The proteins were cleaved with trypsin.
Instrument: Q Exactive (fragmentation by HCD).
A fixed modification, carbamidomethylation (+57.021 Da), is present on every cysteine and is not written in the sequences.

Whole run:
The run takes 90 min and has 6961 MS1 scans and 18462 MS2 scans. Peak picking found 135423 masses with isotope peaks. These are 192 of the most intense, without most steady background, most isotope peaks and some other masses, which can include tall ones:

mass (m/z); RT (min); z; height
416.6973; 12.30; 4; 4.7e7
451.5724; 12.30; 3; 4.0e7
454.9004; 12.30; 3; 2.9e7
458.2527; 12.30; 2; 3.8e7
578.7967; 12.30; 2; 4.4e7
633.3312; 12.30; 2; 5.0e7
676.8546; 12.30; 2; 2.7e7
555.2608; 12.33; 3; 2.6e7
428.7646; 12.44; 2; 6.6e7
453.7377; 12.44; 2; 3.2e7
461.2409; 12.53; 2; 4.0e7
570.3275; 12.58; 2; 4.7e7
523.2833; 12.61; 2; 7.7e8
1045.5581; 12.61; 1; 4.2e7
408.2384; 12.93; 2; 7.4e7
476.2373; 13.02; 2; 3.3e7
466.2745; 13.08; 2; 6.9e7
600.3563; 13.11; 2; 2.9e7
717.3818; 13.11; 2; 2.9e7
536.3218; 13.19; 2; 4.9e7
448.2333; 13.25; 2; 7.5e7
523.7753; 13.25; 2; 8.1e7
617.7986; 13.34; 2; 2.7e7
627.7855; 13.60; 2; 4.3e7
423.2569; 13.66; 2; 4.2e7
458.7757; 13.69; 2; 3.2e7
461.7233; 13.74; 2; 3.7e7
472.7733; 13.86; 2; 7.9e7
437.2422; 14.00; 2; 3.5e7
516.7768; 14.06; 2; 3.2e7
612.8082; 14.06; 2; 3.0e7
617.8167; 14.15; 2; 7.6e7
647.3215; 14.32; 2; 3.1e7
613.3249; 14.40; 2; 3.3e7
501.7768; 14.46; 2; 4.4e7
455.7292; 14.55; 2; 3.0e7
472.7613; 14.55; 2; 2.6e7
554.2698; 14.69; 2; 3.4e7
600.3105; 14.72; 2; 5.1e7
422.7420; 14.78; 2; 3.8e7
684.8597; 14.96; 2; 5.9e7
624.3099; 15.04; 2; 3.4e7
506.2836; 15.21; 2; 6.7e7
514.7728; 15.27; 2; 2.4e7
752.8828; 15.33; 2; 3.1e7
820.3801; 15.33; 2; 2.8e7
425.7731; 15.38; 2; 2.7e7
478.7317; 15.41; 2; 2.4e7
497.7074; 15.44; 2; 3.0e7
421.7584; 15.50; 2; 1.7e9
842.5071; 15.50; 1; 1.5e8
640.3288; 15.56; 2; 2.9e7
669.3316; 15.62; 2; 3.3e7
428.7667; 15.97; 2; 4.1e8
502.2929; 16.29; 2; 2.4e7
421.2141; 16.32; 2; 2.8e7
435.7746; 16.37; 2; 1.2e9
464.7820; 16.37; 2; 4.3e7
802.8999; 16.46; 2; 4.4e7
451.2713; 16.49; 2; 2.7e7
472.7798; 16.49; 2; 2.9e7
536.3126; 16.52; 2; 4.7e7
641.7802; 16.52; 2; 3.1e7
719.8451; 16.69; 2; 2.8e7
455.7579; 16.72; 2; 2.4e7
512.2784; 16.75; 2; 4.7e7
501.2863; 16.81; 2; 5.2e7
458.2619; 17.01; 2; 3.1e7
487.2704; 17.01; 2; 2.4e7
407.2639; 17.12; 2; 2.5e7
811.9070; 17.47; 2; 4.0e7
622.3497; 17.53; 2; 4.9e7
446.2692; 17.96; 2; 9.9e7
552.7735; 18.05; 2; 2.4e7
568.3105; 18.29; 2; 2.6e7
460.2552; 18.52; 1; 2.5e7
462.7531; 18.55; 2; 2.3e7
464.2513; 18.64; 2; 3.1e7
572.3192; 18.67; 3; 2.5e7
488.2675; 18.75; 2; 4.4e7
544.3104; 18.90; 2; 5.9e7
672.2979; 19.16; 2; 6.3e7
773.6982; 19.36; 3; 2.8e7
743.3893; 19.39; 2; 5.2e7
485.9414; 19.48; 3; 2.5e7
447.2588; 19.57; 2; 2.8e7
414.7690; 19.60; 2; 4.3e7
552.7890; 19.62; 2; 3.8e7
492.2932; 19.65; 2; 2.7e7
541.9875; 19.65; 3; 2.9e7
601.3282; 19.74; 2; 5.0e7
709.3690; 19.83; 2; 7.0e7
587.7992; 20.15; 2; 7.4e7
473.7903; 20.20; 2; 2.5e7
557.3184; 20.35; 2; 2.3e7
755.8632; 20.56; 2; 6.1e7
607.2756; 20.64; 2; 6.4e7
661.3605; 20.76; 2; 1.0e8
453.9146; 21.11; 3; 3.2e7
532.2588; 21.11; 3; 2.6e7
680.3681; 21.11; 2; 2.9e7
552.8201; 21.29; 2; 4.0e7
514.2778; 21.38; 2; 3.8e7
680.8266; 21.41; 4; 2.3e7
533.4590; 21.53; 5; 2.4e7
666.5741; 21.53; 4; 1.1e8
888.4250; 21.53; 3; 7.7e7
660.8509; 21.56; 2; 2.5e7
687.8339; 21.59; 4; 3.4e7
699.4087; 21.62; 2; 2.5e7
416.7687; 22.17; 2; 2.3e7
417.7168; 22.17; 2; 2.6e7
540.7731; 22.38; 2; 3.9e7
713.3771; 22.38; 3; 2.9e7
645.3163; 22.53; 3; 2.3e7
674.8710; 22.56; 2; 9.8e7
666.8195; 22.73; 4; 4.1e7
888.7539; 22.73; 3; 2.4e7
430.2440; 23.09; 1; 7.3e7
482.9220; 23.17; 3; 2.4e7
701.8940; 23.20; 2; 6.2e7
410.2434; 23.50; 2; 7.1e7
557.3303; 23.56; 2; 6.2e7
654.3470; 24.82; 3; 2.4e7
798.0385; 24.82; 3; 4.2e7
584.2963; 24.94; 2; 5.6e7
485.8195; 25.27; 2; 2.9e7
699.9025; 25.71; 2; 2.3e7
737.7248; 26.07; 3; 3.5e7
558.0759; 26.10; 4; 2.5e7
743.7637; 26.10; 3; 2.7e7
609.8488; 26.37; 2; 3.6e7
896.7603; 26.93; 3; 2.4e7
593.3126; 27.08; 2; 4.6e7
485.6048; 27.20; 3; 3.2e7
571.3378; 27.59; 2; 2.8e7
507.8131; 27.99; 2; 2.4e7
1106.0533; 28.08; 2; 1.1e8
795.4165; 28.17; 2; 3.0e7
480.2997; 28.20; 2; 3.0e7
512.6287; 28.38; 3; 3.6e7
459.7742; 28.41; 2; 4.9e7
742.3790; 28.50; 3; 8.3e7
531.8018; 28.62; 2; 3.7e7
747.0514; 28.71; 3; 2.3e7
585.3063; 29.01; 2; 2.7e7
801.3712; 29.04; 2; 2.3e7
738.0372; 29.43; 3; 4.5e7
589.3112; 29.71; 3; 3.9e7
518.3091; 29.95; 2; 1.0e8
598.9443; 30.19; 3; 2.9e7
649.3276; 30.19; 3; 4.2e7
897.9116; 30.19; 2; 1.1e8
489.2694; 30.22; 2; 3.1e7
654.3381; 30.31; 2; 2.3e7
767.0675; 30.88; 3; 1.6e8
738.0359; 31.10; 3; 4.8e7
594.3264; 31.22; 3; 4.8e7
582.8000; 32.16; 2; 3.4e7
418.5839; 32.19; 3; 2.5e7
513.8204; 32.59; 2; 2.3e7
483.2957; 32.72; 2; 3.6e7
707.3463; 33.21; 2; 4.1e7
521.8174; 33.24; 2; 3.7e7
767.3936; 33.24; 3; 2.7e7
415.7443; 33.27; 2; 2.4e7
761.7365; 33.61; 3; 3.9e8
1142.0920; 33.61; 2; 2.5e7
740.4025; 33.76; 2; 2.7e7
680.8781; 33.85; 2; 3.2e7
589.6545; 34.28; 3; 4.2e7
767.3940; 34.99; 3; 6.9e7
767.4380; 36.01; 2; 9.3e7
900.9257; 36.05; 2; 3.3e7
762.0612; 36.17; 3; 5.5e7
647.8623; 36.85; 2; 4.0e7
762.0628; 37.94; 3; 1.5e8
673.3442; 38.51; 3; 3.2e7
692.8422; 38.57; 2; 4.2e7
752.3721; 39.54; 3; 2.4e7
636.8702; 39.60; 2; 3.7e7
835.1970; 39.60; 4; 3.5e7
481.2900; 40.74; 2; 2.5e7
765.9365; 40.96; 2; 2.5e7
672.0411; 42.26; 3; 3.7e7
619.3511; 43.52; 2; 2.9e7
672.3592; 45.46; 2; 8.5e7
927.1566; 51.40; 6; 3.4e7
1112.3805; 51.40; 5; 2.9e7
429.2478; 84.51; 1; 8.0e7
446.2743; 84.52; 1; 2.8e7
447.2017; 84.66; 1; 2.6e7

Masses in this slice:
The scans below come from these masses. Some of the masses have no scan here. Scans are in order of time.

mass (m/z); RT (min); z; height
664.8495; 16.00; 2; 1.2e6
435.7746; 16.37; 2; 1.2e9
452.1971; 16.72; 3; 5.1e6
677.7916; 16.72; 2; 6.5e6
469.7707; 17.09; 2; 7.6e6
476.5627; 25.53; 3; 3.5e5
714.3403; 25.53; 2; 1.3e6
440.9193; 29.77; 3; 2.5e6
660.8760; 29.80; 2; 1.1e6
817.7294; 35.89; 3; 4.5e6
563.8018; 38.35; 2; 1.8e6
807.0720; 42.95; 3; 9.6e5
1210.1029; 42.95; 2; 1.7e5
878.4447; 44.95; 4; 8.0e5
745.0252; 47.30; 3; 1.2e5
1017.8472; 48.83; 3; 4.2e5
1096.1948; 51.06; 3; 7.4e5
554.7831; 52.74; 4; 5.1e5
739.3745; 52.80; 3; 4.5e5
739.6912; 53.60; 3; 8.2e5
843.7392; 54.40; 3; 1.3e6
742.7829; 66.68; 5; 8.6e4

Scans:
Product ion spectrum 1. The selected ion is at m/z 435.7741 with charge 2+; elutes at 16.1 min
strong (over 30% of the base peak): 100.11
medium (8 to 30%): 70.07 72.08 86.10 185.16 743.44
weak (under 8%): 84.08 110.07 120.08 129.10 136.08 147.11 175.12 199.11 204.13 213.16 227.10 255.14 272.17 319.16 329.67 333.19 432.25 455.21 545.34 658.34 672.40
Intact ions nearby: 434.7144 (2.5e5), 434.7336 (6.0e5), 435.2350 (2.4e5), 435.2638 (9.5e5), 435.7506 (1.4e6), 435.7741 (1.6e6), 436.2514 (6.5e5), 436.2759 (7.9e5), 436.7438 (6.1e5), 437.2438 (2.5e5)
Peak labels: no ion series assigned
Peptide call: no reliable match

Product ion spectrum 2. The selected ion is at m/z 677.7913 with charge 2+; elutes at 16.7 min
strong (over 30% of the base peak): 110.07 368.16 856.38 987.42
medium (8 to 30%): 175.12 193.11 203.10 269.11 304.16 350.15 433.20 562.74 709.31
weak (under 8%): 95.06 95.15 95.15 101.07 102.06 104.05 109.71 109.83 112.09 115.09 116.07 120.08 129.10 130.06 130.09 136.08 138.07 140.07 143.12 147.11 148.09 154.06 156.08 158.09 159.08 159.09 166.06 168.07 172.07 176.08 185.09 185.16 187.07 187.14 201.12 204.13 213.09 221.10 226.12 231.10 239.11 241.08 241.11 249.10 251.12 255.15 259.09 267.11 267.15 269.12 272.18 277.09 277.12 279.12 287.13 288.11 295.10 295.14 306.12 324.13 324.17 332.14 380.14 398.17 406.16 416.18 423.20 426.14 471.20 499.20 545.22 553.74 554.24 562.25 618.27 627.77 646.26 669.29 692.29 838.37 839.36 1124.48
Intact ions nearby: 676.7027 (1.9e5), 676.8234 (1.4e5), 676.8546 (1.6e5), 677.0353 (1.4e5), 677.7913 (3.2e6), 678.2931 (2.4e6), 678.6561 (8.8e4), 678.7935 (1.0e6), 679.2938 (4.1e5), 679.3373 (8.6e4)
Peak labels: y1 +R 175.12 | y2 +E 304.16 | y3 +E 433.20 | y4 +E 562.25 | y5 +F 709.31 | y6 +F 856.38 | y7 +M 987.42 | y8 +H 1124.48 | y8^2+ 562.74 | b2 +TE 231.10 | b3 +H 368.16 | b4 +M 499.20 | b5 +F 646.26 | y1-NH3 158.09 | y2-NH3 287.13 | y3-NH3 416.18 | y4-NH3 545.22 | y5-NH3 692.29 | y6-H2O 838.37 | y6-NH3 839.36 | y8-H2O^2+ 553.74 | b2-H2O 213.09 | b3-H2O 350.15 | a2 203.10 | a4 471.20 | a5 618.27 | internal EH-CO 239.11 | internal EE-H2O 241.08 | internal HM-CO 241.11 | internal EH-H2O 249.10 | internal MF-CO 251.12 | internal EE 259.09 | internal EH 267.11 | internal FF-CO 267.15 | internal HM 269.11 | internal FE 277.12 | internal MF 279.12 | internal FF 295.14 | internal FEE 406.16 | immonium E 102.06 | immonium M 104.05 | immonium H 110.07 | immonium R-NH3 112.09 | immonium F 120.08 | y8-H2O^2+ 13C 554.24
Peptide call: TEHMFFEEER
Certainty: almost certain, 99%

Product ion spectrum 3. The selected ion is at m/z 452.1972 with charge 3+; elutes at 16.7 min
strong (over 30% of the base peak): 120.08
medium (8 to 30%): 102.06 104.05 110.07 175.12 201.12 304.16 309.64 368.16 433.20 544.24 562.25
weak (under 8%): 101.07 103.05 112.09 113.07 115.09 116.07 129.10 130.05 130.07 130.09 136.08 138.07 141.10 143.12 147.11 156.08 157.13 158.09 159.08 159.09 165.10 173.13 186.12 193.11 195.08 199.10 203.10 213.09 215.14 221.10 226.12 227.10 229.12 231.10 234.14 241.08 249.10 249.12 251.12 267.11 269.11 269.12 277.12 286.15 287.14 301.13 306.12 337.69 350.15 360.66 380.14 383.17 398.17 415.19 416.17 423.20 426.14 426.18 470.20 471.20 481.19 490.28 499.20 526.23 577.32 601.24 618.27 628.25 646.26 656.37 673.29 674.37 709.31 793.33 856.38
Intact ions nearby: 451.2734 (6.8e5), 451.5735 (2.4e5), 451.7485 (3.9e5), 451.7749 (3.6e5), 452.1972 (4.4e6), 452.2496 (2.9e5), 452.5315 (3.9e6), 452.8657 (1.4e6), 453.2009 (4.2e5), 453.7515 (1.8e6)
Same neutral mass as scan 2, at another charge and at about the same time. The peaks in common include scan 2's b4, b5, y1, y2, y3, y4, y5 and y6.
Peak labels: y1 +R 175.12 | y2 +E 304.16 | y3 +E 433.20 | y4 +E 562.25 | y5 +F 709.31 | y6 +F 856.38 | b2 +TE 231.10 | b3 +H 368.16 | b4 +M 499.20 | b5 +F 646.26 | b6 +F 793.33 | y1-NH3 158.09 | y2-H2O 286.15 | y2-NH3 287.14 | y3-H2O 415.19 | y3-NH3 416.17 | y4-H2O 544.24 | b2-H2O 213.09 | b3-H2O 350.15 | b4-H2O 481.19 | b5-H2O 628.25 | a2 203.10 | a4 471.20 | a5 618.27 | internal EH-H2O 249.10 | internal FE-CO 249.12 | internal EH 267.11 | internal HM 269.11 | internal FE 277.12 | immonium E 102.06 | immonium M 104.05 | immonium H 110.07 | immonium R-NH3 112.09 | immonium F 120.08
Peptide call: TEHMFFEEER
Certainty: almost certain, 99%

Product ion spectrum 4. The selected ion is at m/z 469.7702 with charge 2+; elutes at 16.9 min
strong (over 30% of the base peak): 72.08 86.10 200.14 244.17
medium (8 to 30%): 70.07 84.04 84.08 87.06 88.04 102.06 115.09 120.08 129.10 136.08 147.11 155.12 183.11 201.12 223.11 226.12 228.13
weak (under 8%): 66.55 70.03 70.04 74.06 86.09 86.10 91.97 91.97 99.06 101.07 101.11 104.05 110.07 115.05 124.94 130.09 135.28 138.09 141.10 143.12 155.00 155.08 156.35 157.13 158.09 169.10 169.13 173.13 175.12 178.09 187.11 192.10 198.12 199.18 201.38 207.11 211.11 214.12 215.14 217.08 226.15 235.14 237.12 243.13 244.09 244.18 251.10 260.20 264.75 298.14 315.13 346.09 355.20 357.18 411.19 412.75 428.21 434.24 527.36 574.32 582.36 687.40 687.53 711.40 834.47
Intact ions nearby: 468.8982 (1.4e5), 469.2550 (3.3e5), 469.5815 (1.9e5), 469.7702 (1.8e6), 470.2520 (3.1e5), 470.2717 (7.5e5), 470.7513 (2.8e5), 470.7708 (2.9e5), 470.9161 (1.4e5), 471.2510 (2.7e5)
Peak labels: y1 +K 147.11 | y2 +P 244.17 | y4^2+ +PQ 235.14 | y5 +L 582.36 | y6 +E 711.40 | y7^2+ +L 412.75 | b2 +NL 228.13 | b3 +E 357.18 | y1-H2O 129.10 | y1-NH3 130.09 | y2-H2O 226.15 | y3-NH3 355.20 | b2-NH3 211.11 | a1 87.06 | a2 200.14 | internal PQ-CO 198.12 | internal LE-CO 215.14 | internal PQ 226.12 | internal LE 243.13 | immonium P 70.07 | immonium E-H2O 84.04 | immonium K-NH3 84.08 | immonium L/I 86.10 | immonium Q 101.07 | immonium K 101.11 | immonium E 102.06
Peptide call: NLELPQPK
Certainty: highly likely, 90%

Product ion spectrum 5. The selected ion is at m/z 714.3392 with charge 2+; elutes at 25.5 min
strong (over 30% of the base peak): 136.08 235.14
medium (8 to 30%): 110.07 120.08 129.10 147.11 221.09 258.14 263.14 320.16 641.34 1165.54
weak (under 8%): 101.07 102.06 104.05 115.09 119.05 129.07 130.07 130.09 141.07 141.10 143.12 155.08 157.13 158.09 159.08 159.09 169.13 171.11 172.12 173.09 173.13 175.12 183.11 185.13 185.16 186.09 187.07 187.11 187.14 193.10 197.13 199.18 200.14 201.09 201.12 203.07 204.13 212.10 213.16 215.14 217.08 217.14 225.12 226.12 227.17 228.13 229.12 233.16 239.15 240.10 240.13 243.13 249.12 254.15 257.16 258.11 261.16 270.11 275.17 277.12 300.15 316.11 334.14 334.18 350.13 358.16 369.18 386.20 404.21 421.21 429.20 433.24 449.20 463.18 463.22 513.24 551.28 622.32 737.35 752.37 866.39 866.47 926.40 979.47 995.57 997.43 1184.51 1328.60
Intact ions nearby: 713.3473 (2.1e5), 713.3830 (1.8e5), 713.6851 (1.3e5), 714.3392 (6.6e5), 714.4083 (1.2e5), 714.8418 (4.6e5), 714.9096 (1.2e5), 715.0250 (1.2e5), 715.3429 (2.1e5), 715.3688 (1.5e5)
Peak labels: y1 +K 147.11 | y2 +Q 275.17 | y3 +E 404.21 | y4 +F 551.28 | y5 +A 622.32 | y6 +D 737.35 | y6^2+ 369.18 | y7 +E 866.39 | y8 +L 979.47 | y10 +GE 1165.54 | y11 +Y 1328.60 | b2 +VY 263.14 | b3 +G 320.16 | b4 +E 449.20 | y1-H2O 129.10 | y1-NH3 130.09 | y2-H2O 257.16 | y2-NH3 258.14 | y3-H2O 386.20 | a2 235.14 | a4 421.21 | internal GE-CO 159.08 | internal GE 187.07 | internal YG-CO 193.10 | internal EL-CO 215.14 | internal YG 221.09 | internal EL-H2O 225.12 | internal EQ-H2O 240.10 | internal EL 243.13 | internal FE-CO 249.12 | internal EQ 258.11 | internal FE 277.12 | internal GEL 300.15 | internal EDA 316.11 | internal DAF 334.14 | internal YGE 350.13 | internal GELE 429.20 | internal EDAF 463.18 | internal YGEL 463.22 | immonium Q 101.07 | immonium E 102.06 | immonium F 120.08 | immonium Y 136.08
Peptide call: VYGELEDAFEQK
Certainty: almost certain, 99%

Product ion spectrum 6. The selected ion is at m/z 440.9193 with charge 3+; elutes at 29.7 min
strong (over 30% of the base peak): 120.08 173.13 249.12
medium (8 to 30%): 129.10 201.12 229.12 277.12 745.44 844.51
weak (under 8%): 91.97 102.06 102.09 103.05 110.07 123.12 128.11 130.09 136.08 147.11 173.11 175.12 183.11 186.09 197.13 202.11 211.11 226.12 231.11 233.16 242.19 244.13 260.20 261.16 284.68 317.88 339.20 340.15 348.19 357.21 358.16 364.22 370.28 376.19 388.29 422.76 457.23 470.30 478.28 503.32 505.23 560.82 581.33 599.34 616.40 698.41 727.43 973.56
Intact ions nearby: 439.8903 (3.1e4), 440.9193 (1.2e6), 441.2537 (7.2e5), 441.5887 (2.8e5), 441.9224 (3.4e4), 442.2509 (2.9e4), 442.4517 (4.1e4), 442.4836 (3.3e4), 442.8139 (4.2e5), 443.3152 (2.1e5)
Peak labels: y1 +K 147.11 | y2 +L 260.20 | y3 +K 388.29 | y4 +D 503.32 | y5 +I 616.40 | y6 +E 745.44 | y7 +V 844.51 | y7^2+ 422.76 | y8 +E 973.56 | y9^2+ +F 560.82 | b2 +SL 201.12 | b3 +F 348.19 | y1-H2O 129.10 | y1-NH3 130.09 | y2-H2O 242.19 | y3-H2O 370.28 | y6-H2O 727.43 | y6-H2O^2+ 364.22 | y8-H2O^2+ 478.28 | b2-H2O 183.11 | a2 173.13 | internal EV-H2O 211.11 | internal EV 229.12 | internal LF-CO 233.16 | internal DK 244.13 | internal FE-CO 249.12 | internal LF 261.16 | internal FE 277.12 | internal EVE-H2O 340.15 | internal IDK 357.21 | internal EVE 358.16 | internal FEV 376.19 | internal VEID 457.23 | internal IDKL 470.30 | internal FEVE 505.23 | immonium E 102.06 | immonium F 120.08
Peptide call: SLFEVEIDKLK
Certainty: almost certain, 99%

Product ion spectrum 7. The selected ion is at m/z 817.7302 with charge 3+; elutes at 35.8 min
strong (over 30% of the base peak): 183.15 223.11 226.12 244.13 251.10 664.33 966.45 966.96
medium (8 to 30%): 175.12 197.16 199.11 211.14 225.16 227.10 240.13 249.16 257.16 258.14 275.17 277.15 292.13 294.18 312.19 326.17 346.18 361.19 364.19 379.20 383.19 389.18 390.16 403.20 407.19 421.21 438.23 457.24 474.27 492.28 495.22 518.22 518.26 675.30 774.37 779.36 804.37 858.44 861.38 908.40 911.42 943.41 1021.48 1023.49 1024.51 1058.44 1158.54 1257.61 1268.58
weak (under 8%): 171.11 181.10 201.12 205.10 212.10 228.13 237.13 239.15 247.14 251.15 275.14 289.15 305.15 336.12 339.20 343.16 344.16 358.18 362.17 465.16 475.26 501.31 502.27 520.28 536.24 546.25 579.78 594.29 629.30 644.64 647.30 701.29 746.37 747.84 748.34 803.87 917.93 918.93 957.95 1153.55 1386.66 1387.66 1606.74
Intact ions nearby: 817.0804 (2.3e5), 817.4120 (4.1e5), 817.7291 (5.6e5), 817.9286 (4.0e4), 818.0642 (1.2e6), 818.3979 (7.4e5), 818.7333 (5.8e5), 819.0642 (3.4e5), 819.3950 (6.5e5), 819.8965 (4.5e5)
Peak labels: no ion series assigned
Peptide call: no reliable match

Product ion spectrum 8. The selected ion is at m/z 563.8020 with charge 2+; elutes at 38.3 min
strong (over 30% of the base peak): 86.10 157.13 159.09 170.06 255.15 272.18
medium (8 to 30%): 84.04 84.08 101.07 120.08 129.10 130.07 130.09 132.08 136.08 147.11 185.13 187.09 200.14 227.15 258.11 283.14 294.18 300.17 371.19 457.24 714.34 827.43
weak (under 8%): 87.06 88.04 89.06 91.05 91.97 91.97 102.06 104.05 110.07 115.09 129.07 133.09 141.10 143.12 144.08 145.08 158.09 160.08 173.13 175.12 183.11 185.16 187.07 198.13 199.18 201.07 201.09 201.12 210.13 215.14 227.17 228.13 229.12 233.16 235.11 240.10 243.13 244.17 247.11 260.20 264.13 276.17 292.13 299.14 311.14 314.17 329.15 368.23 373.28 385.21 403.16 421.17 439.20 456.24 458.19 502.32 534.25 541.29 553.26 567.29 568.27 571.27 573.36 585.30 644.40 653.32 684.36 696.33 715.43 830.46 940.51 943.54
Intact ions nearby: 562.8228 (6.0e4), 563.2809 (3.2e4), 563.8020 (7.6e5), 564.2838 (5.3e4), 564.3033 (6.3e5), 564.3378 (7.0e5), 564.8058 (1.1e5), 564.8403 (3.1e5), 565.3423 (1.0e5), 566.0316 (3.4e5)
Peak labels: y1 +K 147.11 | y2 +F 294.18 | y3 +Y 457.24 | y4 +Q 585.30 | y5 +E 714.34 | y6 +I 827.43 | y7 +I 940.51 | b2 +WI 300.17 | y1-H2O 129.10 | y1-NH3 130.09 | y2-H2O 276.17 | y4-H2O 567.29 | y4-NH3 568.27 | y5-H2O 696.33 | b5-NH3 653.32 | a2 272.18 | internal II-CO 199.18 | internal IE-CO 215.14 | internal II 227.17 | internal EQ-H2O 240.10 | internal IE 243.13 | internal EQ 258.11 | internal QY-CO 264.13 | internal YF-CO 283.14 | internal QY 292.13 | internal YF 311.14 | internal IEQ 371.19 | internal EQY-H2O 403.16 | internal EQY 421.17 | internal QYF 439.20 | internal IEQY 534.25 | immonium E-H2O 84.04 | immonium K-NH3 84.08 | immonium L/I 86.10 | immonium Q 101.07 | immonium E 102.06 | immonium F 120.08 | immonium Y 136.08 | immonium W 159.09
Peptide call: WIIEQYFK
Certainty: almost certain, 99%

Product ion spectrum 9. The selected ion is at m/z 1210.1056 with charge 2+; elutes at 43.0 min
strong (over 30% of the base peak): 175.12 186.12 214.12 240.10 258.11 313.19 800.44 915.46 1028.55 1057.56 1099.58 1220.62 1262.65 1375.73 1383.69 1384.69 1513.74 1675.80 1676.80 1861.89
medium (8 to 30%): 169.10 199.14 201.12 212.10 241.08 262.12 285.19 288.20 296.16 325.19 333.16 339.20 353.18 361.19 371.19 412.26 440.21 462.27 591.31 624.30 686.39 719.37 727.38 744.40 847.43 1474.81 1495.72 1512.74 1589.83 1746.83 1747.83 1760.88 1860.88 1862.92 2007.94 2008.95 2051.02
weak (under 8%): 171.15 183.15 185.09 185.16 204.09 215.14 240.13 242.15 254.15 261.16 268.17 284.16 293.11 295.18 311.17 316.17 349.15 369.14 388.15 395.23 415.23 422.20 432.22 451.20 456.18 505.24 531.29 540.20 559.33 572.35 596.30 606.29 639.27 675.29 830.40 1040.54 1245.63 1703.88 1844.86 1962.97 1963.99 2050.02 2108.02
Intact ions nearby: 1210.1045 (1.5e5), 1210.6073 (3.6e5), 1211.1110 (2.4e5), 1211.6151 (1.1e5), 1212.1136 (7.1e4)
Peak labels: y1 +R 175.12 | y2 +L 288.20 | y4 +SS 462.27 | y5 +E 591.31 | y6 +Q 719.37 | y7 +Q 847.43 | y9 +PL 1057.56 | y10 +Y 1220.62 | y11 +Y 1383.69 | y12 +E 1512.74 | y13 +Y 1675.80 | y14 +A 1746.83 | y15 +N 1860.88 | y16 +F 2007.94 | b2 +NV 214.12 | b3 +V 313.19 | b4 +V 412.26 | b5 +F 559.33 | b7 +NA 744.40 | y7-NH3 830.40 | y9-NH3 1040.54 | b3-H2O 295.18 | b3-NH3 296.16 | b4-NH3 395.23 | b7-NH3 727.38 | a2 186.12 | a3 285.19 | internal FNA 333.16 | internal PLQ 339.20 | internal NAY 349.15 | internal VFN 361.19 | internal VFNA 432.22 | internal YEY 456.18 | internal PLQQE 596.30 | y11 13C 1384.69 | y12 13C 1513.74 | y13 13C 1676.80 | y14 13C 1747.83
Peptide call: NVVVFNAYEYYPLQQESSLR
Certainty: almost certain, 99%

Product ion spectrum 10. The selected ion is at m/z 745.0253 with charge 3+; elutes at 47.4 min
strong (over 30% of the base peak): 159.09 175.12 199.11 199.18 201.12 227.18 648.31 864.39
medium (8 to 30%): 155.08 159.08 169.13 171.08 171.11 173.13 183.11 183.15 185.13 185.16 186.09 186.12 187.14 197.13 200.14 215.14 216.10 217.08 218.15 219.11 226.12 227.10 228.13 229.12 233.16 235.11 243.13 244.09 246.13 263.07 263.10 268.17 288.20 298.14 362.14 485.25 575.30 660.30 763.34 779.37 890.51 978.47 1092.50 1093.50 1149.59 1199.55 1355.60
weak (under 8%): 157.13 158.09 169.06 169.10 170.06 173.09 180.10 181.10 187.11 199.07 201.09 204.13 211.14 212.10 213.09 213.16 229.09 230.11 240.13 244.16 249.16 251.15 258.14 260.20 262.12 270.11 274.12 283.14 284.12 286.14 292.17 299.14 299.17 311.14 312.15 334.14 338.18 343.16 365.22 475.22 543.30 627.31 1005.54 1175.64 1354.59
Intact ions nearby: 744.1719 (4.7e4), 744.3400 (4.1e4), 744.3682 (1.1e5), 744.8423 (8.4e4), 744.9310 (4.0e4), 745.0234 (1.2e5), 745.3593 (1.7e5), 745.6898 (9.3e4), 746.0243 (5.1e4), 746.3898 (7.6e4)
Peak labels: y1 +R 175.12 | y3 +YF 485.25 | y4 +Y 648.31 | y5 +D 763.34 | y6 +T 864.39 | y8 +DI 1092.50 | y10 +DF 1354.59 | b2 +LI 227.18 | y1-NH3 158.09 | a2 199.18 | internal M[Oxidation]DV 362.14 | internal IM[Oxidation]DV 475.22
Peptide call: LIM[Oxidation]DVYKDFDITDYYFR
Certainty: almost certain, 99%

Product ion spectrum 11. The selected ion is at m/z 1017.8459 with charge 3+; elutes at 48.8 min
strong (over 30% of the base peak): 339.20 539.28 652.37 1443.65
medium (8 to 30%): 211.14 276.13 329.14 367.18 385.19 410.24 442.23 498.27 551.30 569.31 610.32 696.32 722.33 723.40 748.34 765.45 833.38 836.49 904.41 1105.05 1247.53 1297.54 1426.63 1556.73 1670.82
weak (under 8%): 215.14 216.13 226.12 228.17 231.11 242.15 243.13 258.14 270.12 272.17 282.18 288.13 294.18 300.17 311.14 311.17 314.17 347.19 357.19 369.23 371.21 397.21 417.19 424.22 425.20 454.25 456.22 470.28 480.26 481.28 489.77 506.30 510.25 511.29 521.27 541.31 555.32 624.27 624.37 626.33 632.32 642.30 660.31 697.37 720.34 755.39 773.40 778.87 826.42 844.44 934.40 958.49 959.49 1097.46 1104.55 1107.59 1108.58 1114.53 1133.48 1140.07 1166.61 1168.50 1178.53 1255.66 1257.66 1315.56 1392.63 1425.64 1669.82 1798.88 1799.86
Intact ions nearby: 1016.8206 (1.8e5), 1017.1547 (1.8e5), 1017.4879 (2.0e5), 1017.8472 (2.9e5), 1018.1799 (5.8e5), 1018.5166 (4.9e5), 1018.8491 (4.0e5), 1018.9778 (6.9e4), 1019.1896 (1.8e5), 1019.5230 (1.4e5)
Peak labels: y3 +AEK 347.19 | y4 +Y 510.25 | y6 +GE 696.32 | y7 +H 833.38 | y7^2+ 417.19 | y8 +A 904.41 | y20^2+ 1104.55 | y21^2+ +A 1140.07 | b3 +GAF 276.13 | b6 +PTW 660.31 | b7 +L 773.40 | b8 +A 844.44 | y2-H2O 258.14 | b5-H2O 456.22 | b6-H2O 642.30 | b7-H2O 755.39 | b8-H2O 826.42 | a6 632.32 | y20^2+ 13C 1105.05
Peptide call: GAFPTWLAPVQAEIIPVNNEAHGEYAEK
Certainty: highly likely, 90%

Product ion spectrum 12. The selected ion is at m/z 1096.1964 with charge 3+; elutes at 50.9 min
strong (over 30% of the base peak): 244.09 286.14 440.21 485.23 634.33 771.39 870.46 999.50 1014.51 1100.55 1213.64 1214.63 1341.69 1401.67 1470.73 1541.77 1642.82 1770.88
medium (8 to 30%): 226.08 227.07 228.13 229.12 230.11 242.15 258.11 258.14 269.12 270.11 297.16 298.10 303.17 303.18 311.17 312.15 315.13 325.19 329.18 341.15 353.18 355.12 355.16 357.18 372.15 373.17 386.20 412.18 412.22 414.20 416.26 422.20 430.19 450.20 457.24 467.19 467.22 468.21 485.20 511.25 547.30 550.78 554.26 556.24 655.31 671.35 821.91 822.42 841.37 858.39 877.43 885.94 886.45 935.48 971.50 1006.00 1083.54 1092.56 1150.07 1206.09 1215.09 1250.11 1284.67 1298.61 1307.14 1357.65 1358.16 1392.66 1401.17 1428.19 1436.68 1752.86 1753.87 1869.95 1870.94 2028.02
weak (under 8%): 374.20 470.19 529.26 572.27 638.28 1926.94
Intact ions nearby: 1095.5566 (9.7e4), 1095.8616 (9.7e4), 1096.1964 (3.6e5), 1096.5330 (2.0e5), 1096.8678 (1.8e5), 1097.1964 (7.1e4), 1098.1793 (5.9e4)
Peak labels: y2 +QR 303.18 | y3 +L 416.26 | y4 +M 547.30 | y5 +S 634.33 | y6 +H 771.39 | y6^2+ 386.20 | y7 +V 870.46 | y8 +E 999.50 | y9 +T 1100.55 | y9^2+ 550.78 | y10 +L 1213.64 | y11 +A 1284.67 | y12 +G 1341.69 | y12^2+ 671.35 | y13 +E 1470.73 | y14 +A 1541.77 | y15 +T 1642.82 | y15^2+ 821.91 | y16 +Q 1770.88 | y16^2+ 885.94 | y17 +V 1869.95 | y17^2+ 935.48 | y26^2+ 1358.16 | y27^2+ +S 1401.67 | b3 +GLD 286.14 | y16-H2O 1752.86 | y16-NH3^2+ 877.43 | y27-H2O^2+ 1392.66 | y28-H2O^2+ 1428.19 | b9-NH3^2+ 414.20 | a3 258.14 | internal VQ 228.13 | internal LD 229.12 | internal QT 230.11 | internal LQ 242.15 | internal QD 244.09 | internal AEG 258.11 | internal VQT-H2O 311.17 | internal AQD 315.13 | internal VQT 329.18 | internal AQDG 372.15 | internal KASS 374.20 | internal QTAE 430.19 | internal TEVH 467.22 | y15^2+ 13C 822.42 | y16-H2O 13C 1753.87 | y17 13C 1870.94
Peptide call: GLDKASSNAQDGVSSVQTAEGALTEVHSMLQR
Certainty: highly likely, 90%

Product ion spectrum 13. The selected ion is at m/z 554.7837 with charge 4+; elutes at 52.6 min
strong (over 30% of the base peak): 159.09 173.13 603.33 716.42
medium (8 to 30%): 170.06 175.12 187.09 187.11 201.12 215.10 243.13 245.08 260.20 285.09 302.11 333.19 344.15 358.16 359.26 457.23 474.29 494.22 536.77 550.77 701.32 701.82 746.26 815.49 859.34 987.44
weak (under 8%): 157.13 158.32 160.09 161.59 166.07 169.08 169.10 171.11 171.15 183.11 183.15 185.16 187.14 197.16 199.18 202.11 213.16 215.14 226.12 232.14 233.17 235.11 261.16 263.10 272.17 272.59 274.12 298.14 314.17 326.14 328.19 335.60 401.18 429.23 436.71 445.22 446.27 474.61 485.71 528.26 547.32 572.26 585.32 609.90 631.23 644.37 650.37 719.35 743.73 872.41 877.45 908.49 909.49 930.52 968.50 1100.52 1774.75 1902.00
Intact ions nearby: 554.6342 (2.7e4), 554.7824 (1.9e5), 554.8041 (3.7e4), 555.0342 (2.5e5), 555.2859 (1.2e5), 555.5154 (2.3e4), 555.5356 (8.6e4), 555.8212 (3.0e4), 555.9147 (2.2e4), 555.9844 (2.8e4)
Peak labels: y2 +IK 260.20 | y3 +V 359.26 | y4 +D 474.29 | y5 +E 603.33 | y6 +L 716.42 | y7 +V 815.49 | y8 +D 930.52 | b7 872.41 | b7^2+ 436.71 | b8 +D 987.44 | b8^2+ 494.22 | b9 +I 1100.52 | b9^2+ 550.77 | b11^2+ +WD 701.32 | y5-H2O 585.32 | b8-NH3^2+ 485.71 | internal VL-CO 185.16 | internal DV-CO 187.11 | internal VL 213.16 | internal DV 215.10 | internal LE-CO 215.14 | internal LE 243.13 | internal ED 245.08 | internal WD-CO 274.12 | internal WD 302.11 | internal DVL 328.19 | internal DDI 344.15 | internal LED 358.16 | internal DRE 401.18 | internal DVLE 457.23 | immonium W 159.09 | b11^2+ 13C 701.82
Peptide call: KIDREDDDIWDVLEDVIK
Certainty: almost certain, 99%

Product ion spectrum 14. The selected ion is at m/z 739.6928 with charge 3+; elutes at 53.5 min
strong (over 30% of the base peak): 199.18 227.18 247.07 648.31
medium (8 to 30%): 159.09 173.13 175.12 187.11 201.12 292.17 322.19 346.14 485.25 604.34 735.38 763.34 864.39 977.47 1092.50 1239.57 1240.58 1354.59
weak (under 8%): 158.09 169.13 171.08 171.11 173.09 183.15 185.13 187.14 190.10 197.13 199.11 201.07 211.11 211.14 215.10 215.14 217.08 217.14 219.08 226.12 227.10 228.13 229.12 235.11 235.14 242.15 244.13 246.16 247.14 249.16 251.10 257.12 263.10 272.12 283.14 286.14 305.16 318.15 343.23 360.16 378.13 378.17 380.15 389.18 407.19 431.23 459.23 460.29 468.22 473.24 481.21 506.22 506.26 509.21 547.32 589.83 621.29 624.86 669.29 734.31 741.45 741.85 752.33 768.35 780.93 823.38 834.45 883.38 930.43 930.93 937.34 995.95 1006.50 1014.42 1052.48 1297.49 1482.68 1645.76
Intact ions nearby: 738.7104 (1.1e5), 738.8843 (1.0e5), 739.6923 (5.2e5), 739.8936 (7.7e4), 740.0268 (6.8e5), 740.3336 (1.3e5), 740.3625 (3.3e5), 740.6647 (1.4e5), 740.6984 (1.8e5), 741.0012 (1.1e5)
Against scan 10, the neutral mass is about 16.00 Da lighter. Shared peaks include scan 10's b2, y1, y3, y4, y5, y6, y8 and y10.
Peak labels: y1 +R 175.12 | y2 +F 322.19 | y3 +Y 485.25 | y4 +Y 648.31 | y5 +D 763.34 | y6 +T 864.39 | y7 +I 977.47 | y8 +D 1092.50 | y9 +F 1239.57 | y10 +D 1354.59 | y11 +K 1482.68 | y11^2+ 741.85 | y12 +Y 1645.76 | y12^2+ 823.38 | y14^2+ +DV 930.43 | y15^2+ +M 995.95 | y16^2+ +I 1052.48 | b2 +LI 227.18 | b4 +MD 473.24 | b6 +VY 735.38 | y1-NH3 158.09 | y2-NH3 305.16 | y3-NH3 468.22 | y10-NH3^2+ 669.29 | a2 199.18 | internal DV-CO 187.11 | internal IT-CO 187.14 | internal IT-H2O 197.13 | internal DI-CO 201.12 | internal DV 215.10 | internal IT 215.14 | internal TD 217.08 | internal MD-CO 219.08 | internal DI 229.12 | internal DF-CO 235.11 | internal KD 244.13 | internal MD 247.07 | internal DF 263.10 | internal YK 292.17 | internal MDV 346.14 | internal IMD 360.16 | internal DFD 378.13 | internal DVY 378.17 | internal TDY 380.15 | internal YKD 407.19 | internal IMDV 459.23 | internal KDFD 506.22 | internal DVYK 506.26 | internal MDVY 509.21 | y14^2+ 13C 930.93 | y9 13C 1240.58
Peptide call: LIMDVYKDFDITDYYFR
Certainty: almost certain, 99%

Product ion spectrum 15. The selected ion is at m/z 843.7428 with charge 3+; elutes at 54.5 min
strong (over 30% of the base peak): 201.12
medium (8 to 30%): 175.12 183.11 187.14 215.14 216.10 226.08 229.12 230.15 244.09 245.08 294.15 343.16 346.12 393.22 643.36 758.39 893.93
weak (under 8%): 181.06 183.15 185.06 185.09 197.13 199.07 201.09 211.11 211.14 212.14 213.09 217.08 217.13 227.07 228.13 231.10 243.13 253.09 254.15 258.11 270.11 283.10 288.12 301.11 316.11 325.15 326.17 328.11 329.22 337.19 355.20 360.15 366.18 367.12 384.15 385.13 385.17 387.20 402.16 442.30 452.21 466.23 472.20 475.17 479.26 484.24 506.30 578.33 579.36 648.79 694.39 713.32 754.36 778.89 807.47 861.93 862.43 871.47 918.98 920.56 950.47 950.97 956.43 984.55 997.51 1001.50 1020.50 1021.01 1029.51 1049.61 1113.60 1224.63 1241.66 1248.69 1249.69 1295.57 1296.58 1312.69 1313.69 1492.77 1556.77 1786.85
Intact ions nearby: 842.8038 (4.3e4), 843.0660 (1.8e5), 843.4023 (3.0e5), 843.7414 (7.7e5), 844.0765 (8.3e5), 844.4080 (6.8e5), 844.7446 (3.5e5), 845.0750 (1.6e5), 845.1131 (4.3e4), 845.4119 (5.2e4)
Peak labels: y2 +M[Oxidation]K 294.15 | y3 +V 393.22 | y4 +L 506.30 | y5 +H 643.36 | y6 +D 758.39 | y7 +I 871.47 | y8 +L 984.55 | y9 +E 1113.60 | y10 +Q 1241.66 | y11 +A 1312.69 | y13 +DE 1556.77 | y13^2+ 778.89 | y15 +TE 1786.85 | y15^2+ 893.93 | y16^2+ +L 950.47 | y18^2+ +GT 1029.51 | b2 +DL 229.12 | b3 +N 343.16 | b4 +E 472.20 | y2-CH4SO 230.15 | y3-CH4SO 329.22 | y4-CH4SO 442.30 | y5-CH4SO 579.36 | y6-CH4SO 694.39 | y7-CH4SO 807.47 | y8-CH4SO 920.56 | y10-NH3 1224.63 | y11-CH4SO 1248.69 | y13-CH4SO 1492.77 | y15-CH4SO^2+ 861.93 | y18-CH4SO^2+ 997.51 | y18-H2O^2+ 1020.50 | b2-H2O 211.11 | b3-H2O 325.15 | a2 201.12 | internal TL-CO 187.14 | internal TL-H2O 197.13 | internal EA 201.09 | internal TE-H2O 213.09 | internal TL 215.14 | internal NE-CO 216.10 | internal ED-CO 217.08 | internal NE-H2O 226.08 | internal ED-H2O 227.07 | internal LN 228.13 | internal TE 231.10 | internal EL 243.13 | internal NE 244.09 | internal ED 245.08 | internal DH 253.09 | internal QE 258.11 | internal EGT-H2O 270.11 | internal NEG-H2O 283.10 | internal EGT 288.12 | internal NEG 301.11 | internal DEA 316.11 | internal TED-H2O 328.11 | internal TED 346.12 | internal IDH 366.18 | internal NEGT 402.16 | internal TEDE 475.17 | internal LIDH 479.26 | y15-CH4SO^2+ 13C 862.43 | y16^2+ 13C 950.97 | y18-H2O^2+ 13C 1021.01 | y11-CH4SO 13C 1249.69 | y11 13C 1313.69
Peptide call: DLNEGTLTEDEAQELIDHLVM[Oxidation]K
Certainty: almost certain, 99%

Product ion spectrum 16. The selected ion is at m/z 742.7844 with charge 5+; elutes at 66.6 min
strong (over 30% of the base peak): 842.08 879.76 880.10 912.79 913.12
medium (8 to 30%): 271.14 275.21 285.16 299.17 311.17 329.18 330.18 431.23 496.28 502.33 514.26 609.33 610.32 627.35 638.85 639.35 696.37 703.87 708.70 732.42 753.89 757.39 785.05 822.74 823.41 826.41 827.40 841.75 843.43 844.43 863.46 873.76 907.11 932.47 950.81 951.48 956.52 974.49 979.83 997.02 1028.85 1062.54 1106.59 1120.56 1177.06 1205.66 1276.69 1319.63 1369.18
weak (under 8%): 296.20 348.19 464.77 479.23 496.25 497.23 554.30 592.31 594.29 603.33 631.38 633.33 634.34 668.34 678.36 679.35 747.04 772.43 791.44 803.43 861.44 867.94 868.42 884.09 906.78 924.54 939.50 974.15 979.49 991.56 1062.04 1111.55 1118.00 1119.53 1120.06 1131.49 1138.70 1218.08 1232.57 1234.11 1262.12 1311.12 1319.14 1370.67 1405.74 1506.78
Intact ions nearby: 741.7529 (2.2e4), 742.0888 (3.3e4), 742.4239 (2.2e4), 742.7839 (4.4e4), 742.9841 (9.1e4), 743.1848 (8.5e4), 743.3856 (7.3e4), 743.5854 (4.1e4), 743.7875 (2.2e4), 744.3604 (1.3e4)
Peak labels: no ion series assigned
Peptide call: unidentified

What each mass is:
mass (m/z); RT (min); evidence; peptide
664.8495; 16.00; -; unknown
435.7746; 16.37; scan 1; unknown
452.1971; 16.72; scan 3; TEHMFFEEER
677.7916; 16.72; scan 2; TEHMFFEEER
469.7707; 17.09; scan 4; NLELPQPK
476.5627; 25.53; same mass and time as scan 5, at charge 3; VYGELEDAFEQK
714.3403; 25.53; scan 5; VYGELEDAFEQK
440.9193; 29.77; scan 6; SLFEVEIDKLK
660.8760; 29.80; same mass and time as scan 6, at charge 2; SLFEVEIDKLK
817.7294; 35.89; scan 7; unknown
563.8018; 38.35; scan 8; WIIEQYFK
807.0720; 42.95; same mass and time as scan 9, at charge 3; NVVVFNAYEYYPLQQESSLR
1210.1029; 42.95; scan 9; NVVVFNAYEYYPLQQESSLR
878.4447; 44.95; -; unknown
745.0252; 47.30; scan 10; LIM[Oxidation]DVYKDFDITDYYFR
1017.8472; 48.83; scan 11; GAFPTWLAPVQAEIIPVNNEAHGEYAEK
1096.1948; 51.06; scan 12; GLDKASSNAQDGVSSVQTAEGALTEVHSMLQR
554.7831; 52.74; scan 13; KIDREDDDIWDVLEDVIK
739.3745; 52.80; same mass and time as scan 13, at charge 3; KIDREDDDIWDVLEDVIK
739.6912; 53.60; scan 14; LIMDVYKDFDITDYYFR
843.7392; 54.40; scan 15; DLNEGTLTEDEAQELIDHLVM[Oxidation]K
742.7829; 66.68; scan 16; unknown